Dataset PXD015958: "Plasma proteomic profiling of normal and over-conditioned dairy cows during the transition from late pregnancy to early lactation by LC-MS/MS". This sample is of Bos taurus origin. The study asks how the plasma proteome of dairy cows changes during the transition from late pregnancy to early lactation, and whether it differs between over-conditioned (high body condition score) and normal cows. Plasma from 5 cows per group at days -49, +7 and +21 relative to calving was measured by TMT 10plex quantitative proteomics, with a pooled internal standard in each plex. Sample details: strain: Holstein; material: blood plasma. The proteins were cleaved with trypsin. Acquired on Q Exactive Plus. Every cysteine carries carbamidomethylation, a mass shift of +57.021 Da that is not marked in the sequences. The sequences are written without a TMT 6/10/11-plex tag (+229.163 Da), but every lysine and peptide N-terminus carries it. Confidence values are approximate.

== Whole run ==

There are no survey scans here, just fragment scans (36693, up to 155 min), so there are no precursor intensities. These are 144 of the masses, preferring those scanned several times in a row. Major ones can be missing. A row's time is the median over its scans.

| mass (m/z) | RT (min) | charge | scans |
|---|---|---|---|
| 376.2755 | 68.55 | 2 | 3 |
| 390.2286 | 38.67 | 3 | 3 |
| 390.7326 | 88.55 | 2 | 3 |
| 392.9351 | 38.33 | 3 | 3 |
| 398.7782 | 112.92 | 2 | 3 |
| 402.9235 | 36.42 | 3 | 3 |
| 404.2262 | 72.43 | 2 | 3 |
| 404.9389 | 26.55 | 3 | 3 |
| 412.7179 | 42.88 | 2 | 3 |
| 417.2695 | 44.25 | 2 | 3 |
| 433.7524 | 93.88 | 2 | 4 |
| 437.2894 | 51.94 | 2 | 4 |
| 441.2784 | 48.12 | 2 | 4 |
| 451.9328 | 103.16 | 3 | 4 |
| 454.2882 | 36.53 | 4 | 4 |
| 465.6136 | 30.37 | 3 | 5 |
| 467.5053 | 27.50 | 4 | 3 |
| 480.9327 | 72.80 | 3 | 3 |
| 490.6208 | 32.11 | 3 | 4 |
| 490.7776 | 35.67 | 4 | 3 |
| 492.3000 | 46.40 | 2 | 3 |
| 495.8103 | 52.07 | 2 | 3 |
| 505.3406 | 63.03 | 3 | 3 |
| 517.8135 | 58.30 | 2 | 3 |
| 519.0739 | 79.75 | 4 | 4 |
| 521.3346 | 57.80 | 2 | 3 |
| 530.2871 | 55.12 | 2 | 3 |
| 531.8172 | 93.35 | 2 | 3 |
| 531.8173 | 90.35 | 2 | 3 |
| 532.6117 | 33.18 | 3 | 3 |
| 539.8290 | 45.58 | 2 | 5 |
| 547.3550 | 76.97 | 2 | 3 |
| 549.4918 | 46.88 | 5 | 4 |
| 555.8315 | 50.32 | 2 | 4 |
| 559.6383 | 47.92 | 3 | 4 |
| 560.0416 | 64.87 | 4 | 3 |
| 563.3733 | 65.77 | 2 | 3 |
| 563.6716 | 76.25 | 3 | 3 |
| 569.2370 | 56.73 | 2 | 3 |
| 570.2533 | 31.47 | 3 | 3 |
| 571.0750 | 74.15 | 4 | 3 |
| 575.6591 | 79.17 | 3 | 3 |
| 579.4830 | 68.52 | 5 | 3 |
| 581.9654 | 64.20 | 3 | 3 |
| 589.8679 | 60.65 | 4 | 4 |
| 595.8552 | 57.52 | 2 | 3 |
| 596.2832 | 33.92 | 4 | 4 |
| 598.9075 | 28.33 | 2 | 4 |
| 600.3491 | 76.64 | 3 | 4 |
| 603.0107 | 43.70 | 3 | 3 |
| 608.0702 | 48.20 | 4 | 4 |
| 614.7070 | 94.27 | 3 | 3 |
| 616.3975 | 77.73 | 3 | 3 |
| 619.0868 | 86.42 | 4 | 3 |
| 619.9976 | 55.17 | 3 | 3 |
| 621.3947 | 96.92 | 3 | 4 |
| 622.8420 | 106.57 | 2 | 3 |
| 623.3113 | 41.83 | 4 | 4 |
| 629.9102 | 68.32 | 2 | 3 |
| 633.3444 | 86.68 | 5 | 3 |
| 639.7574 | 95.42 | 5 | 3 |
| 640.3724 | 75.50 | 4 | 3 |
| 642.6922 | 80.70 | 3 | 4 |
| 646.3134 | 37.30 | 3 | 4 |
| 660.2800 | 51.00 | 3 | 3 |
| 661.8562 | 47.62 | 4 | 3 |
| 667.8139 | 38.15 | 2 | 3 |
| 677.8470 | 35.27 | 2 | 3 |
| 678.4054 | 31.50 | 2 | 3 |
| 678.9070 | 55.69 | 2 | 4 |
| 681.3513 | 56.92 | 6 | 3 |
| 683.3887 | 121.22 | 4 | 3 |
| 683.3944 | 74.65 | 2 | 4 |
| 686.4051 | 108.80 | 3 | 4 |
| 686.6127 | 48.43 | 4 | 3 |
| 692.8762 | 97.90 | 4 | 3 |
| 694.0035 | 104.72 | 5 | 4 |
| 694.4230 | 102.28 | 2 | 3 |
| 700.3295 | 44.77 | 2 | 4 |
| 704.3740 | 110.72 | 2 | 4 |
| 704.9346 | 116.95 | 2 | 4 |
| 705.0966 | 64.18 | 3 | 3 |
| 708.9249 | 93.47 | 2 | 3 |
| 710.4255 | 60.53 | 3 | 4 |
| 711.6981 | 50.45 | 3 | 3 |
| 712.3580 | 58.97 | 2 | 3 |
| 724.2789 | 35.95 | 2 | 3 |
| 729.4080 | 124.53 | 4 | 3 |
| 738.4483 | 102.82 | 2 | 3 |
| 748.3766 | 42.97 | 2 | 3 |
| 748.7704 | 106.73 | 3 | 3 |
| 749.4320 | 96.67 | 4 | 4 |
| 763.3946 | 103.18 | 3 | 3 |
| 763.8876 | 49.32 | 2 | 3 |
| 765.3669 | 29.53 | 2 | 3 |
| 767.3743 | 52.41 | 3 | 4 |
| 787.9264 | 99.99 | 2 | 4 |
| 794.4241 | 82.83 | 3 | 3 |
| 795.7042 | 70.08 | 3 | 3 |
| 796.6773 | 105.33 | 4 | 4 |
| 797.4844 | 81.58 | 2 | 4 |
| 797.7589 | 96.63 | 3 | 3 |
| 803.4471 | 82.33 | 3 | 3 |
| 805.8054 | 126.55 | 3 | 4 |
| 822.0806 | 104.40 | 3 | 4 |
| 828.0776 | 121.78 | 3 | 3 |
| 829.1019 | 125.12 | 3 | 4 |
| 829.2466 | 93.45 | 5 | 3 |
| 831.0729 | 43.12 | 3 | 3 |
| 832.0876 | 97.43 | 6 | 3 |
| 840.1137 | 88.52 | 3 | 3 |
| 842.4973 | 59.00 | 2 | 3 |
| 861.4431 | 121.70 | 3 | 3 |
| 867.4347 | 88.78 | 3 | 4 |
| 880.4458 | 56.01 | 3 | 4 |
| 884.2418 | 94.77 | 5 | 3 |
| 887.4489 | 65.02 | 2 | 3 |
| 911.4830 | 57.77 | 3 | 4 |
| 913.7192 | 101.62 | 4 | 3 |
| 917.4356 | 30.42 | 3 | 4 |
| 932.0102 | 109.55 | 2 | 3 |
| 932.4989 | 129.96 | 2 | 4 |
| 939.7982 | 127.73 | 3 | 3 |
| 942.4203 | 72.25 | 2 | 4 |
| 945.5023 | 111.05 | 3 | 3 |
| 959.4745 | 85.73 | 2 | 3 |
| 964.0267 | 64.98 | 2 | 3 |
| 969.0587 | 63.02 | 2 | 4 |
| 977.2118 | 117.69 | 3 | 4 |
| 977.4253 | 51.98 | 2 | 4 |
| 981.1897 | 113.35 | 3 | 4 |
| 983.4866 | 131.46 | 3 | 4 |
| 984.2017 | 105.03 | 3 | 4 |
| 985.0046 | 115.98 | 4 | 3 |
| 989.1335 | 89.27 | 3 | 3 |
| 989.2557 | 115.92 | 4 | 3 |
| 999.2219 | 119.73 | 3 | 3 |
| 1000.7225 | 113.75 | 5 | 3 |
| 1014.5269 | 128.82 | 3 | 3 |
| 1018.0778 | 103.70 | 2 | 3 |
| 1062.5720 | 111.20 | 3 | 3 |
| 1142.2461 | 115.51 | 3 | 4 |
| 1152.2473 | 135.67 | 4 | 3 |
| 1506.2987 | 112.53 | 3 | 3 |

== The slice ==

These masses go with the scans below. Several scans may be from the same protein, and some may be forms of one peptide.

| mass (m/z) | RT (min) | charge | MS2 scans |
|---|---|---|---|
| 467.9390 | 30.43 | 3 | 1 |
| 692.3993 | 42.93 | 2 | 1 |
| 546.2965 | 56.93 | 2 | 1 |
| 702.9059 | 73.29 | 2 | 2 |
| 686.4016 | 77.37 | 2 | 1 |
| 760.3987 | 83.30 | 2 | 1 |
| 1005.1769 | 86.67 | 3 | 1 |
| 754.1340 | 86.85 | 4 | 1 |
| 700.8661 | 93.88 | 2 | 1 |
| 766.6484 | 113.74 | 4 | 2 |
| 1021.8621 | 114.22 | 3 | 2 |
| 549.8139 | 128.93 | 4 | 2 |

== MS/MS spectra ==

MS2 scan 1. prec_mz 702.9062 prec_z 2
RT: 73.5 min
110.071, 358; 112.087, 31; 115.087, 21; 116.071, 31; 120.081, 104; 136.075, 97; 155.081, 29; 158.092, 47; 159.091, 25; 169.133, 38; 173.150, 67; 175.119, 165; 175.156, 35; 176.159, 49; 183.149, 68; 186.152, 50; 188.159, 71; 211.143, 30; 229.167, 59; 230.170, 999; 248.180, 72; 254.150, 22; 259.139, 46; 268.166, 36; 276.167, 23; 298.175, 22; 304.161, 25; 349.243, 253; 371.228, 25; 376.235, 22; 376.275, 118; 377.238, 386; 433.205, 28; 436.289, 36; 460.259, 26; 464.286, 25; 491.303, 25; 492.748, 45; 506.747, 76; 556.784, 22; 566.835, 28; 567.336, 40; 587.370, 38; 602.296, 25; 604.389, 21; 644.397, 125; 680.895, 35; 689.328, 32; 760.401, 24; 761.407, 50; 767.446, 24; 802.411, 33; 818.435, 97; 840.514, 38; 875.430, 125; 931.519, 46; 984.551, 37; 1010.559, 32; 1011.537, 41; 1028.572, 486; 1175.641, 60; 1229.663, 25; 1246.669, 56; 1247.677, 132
Top hit: FPLGPVTSTTR
Est. probability: 99%
Source protein: Alpha-1B-glycoprotein (A1BG, Q2KJF1)
Identified fragments:
R-NH3 immonium 112.087
F immonium 120.081
y1-NH3 158.092
y1 175.119
cleaved tag 230.170
GPV internal 254.150
y2-NH3 259.139
PLG internal 268.166
y2 276.167
PVT internal 298.175
a1 349.243
b1 377.238
PLGPV internal 464.286
b3 587.370
b4 644.397
y7 761.407
y8 818.435
b6 840.514
y9 931.519
y10-H2O 1010.559
y10-NH3 1011.537
y10 1028.572

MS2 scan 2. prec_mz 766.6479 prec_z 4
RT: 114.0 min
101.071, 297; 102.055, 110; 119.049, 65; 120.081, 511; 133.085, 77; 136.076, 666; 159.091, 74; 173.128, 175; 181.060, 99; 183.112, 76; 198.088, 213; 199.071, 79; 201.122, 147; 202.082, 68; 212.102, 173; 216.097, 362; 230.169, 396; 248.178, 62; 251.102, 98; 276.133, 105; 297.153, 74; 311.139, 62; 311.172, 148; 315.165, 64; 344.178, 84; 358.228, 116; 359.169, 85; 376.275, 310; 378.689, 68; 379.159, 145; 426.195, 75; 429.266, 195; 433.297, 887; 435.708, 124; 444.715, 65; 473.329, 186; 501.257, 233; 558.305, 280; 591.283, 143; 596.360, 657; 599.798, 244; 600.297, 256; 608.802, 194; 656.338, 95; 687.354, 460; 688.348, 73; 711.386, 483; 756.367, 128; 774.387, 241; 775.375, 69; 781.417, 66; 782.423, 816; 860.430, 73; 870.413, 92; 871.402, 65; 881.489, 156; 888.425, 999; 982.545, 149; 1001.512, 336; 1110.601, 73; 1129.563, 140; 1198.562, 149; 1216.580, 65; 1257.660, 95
Top hit: QAEESNLQSLVSQYFQTVADYGK
Est. probability: 99%
Source protein: Apolipoprotein A-II (APOA2, P81644)
Identified fragments:
Q immonium 101.071
E immonium 102.055
F immonium 120.081
Y immonium 136.076
SL-CO internal 173.128
SL-H2O internal 183.112
QS-H2O internal 198.088
SL internal 201.122
SN internal 202.082
QS internal 216.097
cleaved tag 230.169
FQ internal 276.133
SNL-H2O internal 297.153
YF internal 311.139
SNL internal 315.165
b1 358.228
y1 376.275
SQY internal 379.159
b2 429.266
y2 433.297
b3 558.305
y3 596.360
b4 687.354
y4 711.386
b5-H2O 756.367
b5 774.387
y5 782.423
a6 860.430
b6-H2O 870.413
b6-NH3 871.402
y6 881.489
b6 888.425
y7 982.545
b7 1001.512
y8 1110.601
b8 1129.563
b9 1216.580
y9 1257.660

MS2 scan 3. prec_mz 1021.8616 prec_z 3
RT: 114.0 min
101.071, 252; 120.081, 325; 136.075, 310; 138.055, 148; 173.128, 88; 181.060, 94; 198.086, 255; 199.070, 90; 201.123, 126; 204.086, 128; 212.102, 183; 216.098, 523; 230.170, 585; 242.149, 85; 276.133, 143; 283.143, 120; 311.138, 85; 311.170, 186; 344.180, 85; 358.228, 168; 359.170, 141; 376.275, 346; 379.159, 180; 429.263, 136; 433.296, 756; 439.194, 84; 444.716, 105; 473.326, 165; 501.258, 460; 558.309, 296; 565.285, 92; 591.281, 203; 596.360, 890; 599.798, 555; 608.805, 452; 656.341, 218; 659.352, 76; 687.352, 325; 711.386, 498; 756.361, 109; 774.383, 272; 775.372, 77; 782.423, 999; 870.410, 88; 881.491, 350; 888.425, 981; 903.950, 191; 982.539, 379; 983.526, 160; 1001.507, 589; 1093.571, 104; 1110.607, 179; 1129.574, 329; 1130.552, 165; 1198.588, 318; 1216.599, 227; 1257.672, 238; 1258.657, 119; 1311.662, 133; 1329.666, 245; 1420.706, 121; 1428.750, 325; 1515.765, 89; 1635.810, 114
The same neutral mass as scan 2, in a different charge state and at about the same time. The peaks in common include scan 2's y2, y3, y4, y5, y6, y7, y8 and y9.
Top hit: QAEESNLQSLVSQYFQTVADYGK
Est. probability: 99%
Source protein: Apolipoprotein A-II (APOA2, P81644)
Identified fragments:
Q immonium 101.071
F immonium 120.081
Y immonium 136.075
SL-CO internal 173.128
QS-H2O internal 198.086
SL internal 201.123
QS internal 216.098
cleaved tag 230.170
LQ internal 242.149
FQ internal 276.133
YF-CO internal 283.143
YF internal 311.138
b1 358.228
y1 376.275
SQY internal 379.159
b2 429.263
y2 433.296
QYF internal 439.194
b3 558.309
y3 596.360
a4 659.352
b4 687.352
y4 711.386
b5 774.383
y5 782.423
b6-H2O 870.410
y6 881.491
b6 888.425
y7 982.539
b7 1001.507
y8-NH3 1093.571
y8 1110.607
b8 1129.574
b9-H2O 1198.588
b9 1216.599
y9 1257.672
b10-H2O 1311.662
b11 1428.750
y12 1635.810

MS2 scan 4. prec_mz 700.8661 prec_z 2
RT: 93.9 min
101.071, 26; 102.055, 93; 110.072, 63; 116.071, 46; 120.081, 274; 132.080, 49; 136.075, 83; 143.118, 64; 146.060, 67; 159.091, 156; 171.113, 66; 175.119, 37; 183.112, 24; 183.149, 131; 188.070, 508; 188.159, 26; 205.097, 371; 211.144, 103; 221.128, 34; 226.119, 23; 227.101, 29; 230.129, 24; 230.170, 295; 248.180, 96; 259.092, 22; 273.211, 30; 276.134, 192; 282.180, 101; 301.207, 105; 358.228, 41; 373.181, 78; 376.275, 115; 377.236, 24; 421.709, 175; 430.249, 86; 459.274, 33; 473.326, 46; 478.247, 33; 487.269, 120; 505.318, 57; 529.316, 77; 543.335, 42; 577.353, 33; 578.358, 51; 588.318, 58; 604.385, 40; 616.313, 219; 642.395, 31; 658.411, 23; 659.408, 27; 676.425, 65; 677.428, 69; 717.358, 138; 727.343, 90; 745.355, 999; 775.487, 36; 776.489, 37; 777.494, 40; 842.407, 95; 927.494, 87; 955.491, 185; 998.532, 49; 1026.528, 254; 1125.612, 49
Top hit: AGEEEPLAVAW
Est. probability: 99%
Source protein: Alpha-1B-glycoprotein (A1BG, Q2KJF1)
Identified fragments:
E immonium 102.055
AV-CO internal 143.118
W immonium 159.091
AV internal 171.113
PL-CO internal 183.149
y1 205.097
PL internal 211.144
EP internal 227.101
cleaved tag 230.170
EE internal 259.092
a1 273.211
y2 276.134
PLA internal 282.180
b1 301.207
b2 358.228
a3 459.274
b3 487.269
a4 588.318
b4 616.313
a5 717.358
b5-H2O 727.343
b5 745.355
b6 842.407
a7 927.494
b7 955.491
a8 998.532
b8 1026.528

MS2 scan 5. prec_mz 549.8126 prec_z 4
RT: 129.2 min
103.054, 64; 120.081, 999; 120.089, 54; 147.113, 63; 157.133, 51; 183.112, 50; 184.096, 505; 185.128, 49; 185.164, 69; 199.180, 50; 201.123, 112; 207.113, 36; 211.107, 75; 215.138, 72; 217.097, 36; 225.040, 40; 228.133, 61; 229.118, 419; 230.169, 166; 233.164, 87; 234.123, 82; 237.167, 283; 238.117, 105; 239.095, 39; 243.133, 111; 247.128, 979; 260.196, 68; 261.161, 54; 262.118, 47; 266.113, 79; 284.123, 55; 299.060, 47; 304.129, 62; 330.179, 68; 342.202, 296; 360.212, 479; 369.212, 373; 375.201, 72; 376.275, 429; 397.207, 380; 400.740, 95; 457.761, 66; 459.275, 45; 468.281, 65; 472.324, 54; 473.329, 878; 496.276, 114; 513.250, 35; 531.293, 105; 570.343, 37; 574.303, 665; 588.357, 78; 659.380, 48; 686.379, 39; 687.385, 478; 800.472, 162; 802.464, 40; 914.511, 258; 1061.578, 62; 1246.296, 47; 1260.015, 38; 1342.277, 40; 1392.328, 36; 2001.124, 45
Top hit: AGTDLLNFLSSFIDPK
Est. probability: 99%
Source protein: Apolipoprotein A-II (APOA2, P81644)
Identified fragments:
F immonium 120.081
LS-H2O internal 183.112
LS internal 201.123
LN internal 228.133
DL internal 229.118
cleaved tag 230.169
FL-CO internal 233.164
NF-CO internal 234.123
y2^2+ 237.167
FL internal 261.161
NF internal 262.118
DLL internal 342.202
LNF internal 375.201
y1 376.275
b3 459.275
y2 473.329
y3-H2O 570.343
b4 574.303
y3 588.357
b5 687.385
b6 800.472
b7 914.511
b8 1061.578

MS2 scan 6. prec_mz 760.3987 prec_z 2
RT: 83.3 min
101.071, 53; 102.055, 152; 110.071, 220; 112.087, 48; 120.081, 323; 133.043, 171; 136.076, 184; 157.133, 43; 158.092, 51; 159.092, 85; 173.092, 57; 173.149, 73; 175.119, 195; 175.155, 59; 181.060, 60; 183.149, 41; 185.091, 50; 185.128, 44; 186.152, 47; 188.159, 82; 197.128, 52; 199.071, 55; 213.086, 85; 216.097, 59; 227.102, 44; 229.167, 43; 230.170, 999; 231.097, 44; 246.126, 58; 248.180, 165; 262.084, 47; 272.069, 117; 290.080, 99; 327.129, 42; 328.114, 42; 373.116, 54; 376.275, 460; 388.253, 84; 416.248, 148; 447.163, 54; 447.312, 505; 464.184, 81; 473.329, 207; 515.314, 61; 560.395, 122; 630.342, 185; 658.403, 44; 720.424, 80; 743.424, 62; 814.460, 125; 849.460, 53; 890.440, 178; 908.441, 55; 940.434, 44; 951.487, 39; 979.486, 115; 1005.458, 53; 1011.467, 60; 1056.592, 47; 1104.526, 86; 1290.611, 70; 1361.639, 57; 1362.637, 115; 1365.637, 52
Top hit: WVDIALECER
Est. probability: 90%
Source protein: Alpha-amylase (AMY2A, Q3MHH8)
Identified fragments:
E immonium 102.055
R-NH3 immonium 112.087
C(cam) immonium 133.043
y1-NH3 158.092
W immonium 159.092
y1 175.119
cleaved tag 230.170
a1 388.253
b1 416.248
y3-NH3 447.163
y3 464.184
b2 515.314
b3 630.342
b4 743.424
b5 814.460
y7 890.440
y8 1005.458
b7 1056.592
y9 1104.526

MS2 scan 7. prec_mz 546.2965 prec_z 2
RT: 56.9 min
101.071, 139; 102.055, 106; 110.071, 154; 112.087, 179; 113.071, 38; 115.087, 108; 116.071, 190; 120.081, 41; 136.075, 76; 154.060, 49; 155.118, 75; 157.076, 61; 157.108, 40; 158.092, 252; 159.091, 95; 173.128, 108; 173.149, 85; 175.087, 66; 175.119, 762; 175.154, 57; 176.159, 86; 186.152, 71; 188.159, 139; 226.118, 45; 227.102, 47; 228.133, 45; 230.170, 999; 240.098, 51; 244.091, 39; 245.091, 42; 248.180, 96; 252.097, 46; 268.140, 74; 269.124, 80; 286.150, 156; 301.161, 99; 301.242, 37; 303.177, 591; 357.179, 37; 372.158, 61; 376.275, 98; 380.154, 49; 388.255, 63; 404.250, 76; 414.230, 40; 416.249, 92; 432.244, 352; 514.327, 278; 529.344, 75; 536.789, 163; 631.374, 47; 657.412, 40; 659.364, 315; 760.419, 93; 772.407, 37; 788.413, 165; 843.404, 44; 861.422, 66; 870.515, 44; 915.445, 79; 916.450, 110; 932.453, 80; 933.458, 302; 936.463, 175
Top hit: not identified

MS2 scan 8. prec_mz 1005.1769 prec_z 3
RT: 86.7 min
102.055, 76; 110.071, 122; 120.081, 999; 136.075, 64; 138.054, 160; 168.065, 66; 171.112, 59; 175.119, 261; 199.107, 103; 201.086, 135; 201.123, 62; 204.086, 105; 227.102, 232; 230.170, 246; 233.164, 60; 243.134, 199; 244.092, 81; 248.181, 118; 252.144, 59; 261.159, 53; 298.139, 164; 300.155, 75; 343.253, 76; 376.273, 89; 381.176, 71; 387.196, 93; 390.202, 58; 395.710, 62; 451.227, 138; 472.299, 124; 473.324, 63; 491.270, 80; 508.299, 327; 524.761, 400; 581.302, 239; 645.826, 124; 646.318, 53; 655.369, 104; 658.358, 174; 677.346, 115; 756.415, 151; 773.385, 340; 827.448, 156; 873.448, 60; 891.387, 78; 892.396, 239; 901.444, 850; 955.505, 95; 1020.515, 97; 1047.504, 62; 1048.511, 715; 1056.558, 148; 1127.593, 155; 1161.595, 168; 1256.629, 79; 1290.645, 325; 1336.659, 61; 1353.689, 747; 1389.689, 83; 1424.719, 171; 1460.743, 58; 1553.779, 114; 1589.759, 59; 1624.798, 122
Top hit: LEGEDQFLEVAEAPEATQATFPVHR
Est. probability: 99%
Source protein: Alpha-1B-glycoprotein (A1BG, Q2KJF1)
Identified fragments:
E immonium 102.055
H immonium 110.071
F immonium 120.081
VA internal 171.112
y1 175.119
PE-CO internal 199.107
AE internal 201.086
PE internal 227.102
cleaved tag 230.170
FL-CO internal 233.164
LE internal 243.134
DQ internal 244.092
FL internal 261.159
EAP internal 298.139
EVA internal 300.155
b1 343.253
FLE internal 390.202
b2 472.299
y4-NH3 491.270
y4 508.299
y5 655.369
b4 658.358
y12^2+ 677.346
y6 756.415
b5 773.385
y7 827.448
a6 873.448
b6 901.444
y8 955.505
a7 1020.515
b7 1048.511
y9 1056.558
y10 1127.593
b8 1161.595
y11 1256.629
b9 1290.645
y12-NH3 1336.659
y12 1353.689
b10 1389.689
y13 1424.719
b11 1460.743
y14 1553.779
y15 1624.798

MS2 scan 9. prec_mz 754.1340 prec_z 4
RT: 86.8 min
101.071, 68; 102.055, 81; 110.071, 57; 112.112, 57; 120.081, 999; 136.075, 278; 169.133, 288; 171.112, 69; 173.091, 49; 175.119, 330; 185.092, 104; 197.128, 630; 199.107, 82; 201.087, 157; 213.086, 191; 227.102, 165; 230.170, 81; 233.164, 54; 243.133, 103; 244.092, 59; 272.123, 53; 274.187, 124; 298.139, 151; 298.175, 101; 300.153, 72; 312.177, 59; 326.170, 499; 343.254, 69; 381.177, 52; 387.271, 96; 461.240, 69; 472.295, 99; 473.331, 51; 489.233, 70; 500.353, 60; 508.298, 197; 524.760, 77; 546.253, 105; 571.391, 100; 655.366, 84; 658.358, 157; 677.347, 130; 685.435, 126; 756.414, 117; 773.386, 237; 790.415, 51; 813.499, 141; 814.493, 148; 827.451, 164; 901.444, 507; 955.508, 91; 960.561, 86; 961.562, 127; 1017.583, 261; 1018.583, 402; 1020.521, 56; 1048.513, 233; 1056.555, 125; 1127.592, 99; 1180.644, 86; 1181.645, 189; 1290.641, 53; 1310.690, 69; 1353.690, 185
Same neutral mass as scan 8, at another charge and at about the same time. The peaks in common include that scan's y5, y6, y7, y8, y9, y10, y12 and y12^2+.
Top hit: LEGEDQFLEVAEAPEATQATFPVHR
Est. probability: 99%
Source protein: Alpha-1B-glycoprotein (A1BG, Q2KJF1)
Identified fragments:
Q immonium 101.071
E immonium 102.055
H immonium 110.071
F immonium 120.081
PV-CO internal 169.133
VA internal 171.112
AT internal 173.091
y1 175.119
PV internal 197.128
PE-CO internal 199.107
AE internal 201.087
PE internal 227.102
cleaved tag 230.170
LE internal 243.133
DQ internal 244.092
AEA internal 272.123
EAP internal 298.139
EVA internal 300.153
y2 312.177
b1 343.254
b2 472.295
y4 508.298
y5 655.366
b4 658.358
y12^2+ 677.347
y6 756.414
b5 773.386
y7 827.451
b6 901.444
y8 955.508
a7 1020.521
b7 1048.513
y9 1056.555
y10 1127.592
b9 1290.641
y12 1353.690

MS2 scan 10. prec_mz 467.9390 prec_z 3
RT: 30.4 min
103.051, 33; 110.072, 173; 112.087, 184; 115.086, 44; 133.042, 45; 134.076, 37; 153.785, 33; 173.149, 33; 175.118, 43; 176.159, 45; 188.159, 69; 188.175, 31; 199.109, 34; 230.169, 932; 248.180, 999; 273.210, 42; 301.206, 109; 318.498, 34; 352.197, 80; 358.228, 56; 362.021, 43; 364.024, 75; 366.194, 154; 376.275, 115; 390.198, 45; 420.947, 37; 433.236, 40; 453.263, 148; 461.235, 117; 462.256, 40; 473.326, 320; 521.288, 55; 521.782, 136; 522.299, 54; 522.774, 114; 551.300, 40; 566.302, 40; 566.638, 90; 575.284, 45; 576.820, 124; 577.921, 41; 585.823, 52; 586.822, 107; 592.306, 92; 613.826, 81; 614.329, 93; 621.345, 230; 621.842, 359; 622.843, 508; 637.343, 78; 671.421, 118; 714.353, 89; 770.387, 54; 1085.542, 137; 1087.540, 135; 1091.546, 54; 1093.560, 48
Top hit: ACNRPTPK
Est. probability: 99%
Source protein: Complement factor properdin (CFP, Q17QC8)
Identified fragments:
R-NH3 immonium 112.087
C(cam) immonium 133.042
cleaved tag 230.169
a1 273.210
b1 301.206
b4^2+ 366.194
y1 376.275
a2 433.236
b2 461.235
p-NH3^3+ 462.256
y2 473.326
y7^2+ 551.300
b3 575.284
y4 671.421
b4-NH3 714.353

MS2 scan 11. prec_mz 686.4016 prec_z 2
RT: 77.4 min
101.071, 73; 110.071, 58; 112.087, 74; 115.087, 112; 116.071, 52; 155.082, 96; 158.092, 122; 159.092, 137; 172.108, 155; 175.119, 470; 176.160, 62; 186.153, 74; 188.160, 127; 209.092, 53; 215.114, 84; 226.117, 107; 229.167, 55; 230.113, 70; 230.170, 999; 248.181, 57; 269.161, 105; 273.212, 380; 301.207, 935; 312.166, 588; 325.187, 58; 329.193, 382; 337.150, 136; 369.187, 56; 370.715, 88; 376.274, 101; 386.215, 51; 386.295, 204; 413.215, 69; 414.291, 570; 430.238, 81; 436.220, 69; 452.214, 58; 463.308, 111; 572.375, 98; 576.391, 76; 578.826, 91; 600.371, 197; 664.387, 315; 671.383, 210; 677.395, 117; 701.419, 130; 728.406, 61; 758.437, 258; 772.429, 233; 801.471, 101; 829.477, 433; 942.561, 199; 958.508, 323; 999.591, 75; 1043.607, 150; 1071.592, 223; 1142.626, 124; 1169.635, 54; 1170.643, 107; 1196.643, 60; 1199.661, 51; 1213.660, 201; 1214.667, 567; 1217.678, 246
Top hit: ALWTGALTPGR
Est. probability: 99%
Source protein: Alpha-1B-glycoprotein (A1BG, Q2KJF1)
Identified fragments:
R-NH3 immonium 112.087
PG internal 155.082
y1-NH3 158.092
W immonium 159.092
y1 175.119
y2-NH3 215.114
TGA internal 230.113
cleaved tag 230.170
a1 273.212
b1 301.207
y3-NH3 312.166
y3 329.193
a2 386.295
y4-NH3 413.215
b2 414.291
y4 430.238
a3 572.375
b3 600.371
y7 671.383
p-H2O^2+ 677.395
b4 701.419
b5 758.437
y8 772.429
b6 829.477
b7 942.561
y9 958.508
b8 1043.607
y10 1071.592

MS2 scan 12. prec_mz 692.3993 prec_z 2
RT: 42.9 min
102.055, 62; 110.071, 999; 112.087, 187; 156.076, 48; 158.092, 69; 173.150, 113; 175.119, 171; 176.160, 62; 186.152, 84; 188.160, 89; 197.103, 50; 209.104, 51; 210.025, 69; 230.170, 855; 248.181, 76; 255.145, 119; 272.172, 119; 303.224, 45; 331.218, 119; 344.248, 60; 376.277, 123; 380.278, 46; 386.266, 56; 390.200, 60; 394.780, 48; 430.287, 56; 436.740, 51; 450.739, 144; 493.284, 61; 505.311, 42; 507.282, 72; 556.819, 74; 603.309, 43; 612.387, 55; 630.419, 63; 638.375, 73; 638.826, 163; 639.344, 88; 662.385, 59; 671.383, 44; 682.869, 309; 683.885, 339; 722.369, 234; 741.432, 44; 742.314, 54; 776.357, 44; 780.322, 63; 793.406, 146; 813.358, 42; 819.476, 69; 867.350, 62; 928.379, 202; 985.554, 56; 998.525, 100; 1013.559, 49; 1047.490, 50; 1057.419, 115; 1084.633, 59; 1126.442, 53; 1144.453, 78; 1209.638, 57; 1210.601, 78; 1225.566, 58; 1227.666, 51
Top hit: RGAEEQLVPR
Est. probability: 99%
Source protein: Alpha-1B-glycoprotein (A1BG, Q2KJF1)
Identified fragments:
E immonium 102.055
R-NH3 immonium 112.087
y1-NH3 158.092
y1 175.119
cleaved tag 230.170
y2-NH3 255.145
y2 272.172
b1 386.266
b6^2+ 450.739
b7^2+ 507.282
b8^2+ 556.819
y5 612.387
p-NH3^2+ 683.885
y6 741.432
y9 998.525
b7 1013.559

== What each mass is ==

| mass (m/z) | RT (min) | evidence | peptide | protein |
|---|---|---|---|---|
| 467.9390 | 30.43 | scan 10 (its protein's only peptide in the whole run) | ACNRPTPK | CFP (rests on one peptide) |
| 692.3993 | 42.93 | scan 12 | RGAEEQLVPR | A1BG |
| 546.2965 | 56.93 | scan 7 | no label | - |
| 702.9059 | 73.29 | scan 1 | FPLGPVTSTTR | A1BG |
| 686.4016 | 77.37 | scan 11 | ALWTGALTPGR | A1BG |
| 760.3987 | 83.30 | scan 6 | WVDIALECER | AMY2A |
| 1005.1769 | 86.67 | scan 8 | LEGEDQFLEVAEAPEATQATFPVHR | A1BG |
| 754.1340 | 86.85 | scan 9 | LEGEDQFLEVAEAPEATQATFPVHR | A1BG |
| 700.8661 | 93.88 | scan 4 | AGEEEPLAVAW | A1BG |
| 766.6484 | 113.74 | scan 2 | QAEESNLQSLVSQYFQTVADYGK | APOA2 |
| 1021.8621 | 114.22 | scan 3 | QAEESNLQSLVSQYFQTVADYGK | APOA2 |
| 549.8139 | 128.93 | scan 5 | AGTDLLNFLSSFIDPK | APOA2 |

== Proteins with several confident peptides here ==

- Scans 1, 4, 8, 9, 11 and 12: 5 peptides of Alpha-1B-glycoprotein (A1BG, Q2KJF1). These scans cover residues 81-91, 155-179, 248-257, 415-425 and 445-455 of its 503 residues.
- Scans 2, 3 and 5: 2 peptides of Apolipoprotein A-II (APOA2, P81644). These scans cover residues 24-46 and 79-94 of its 100 residues.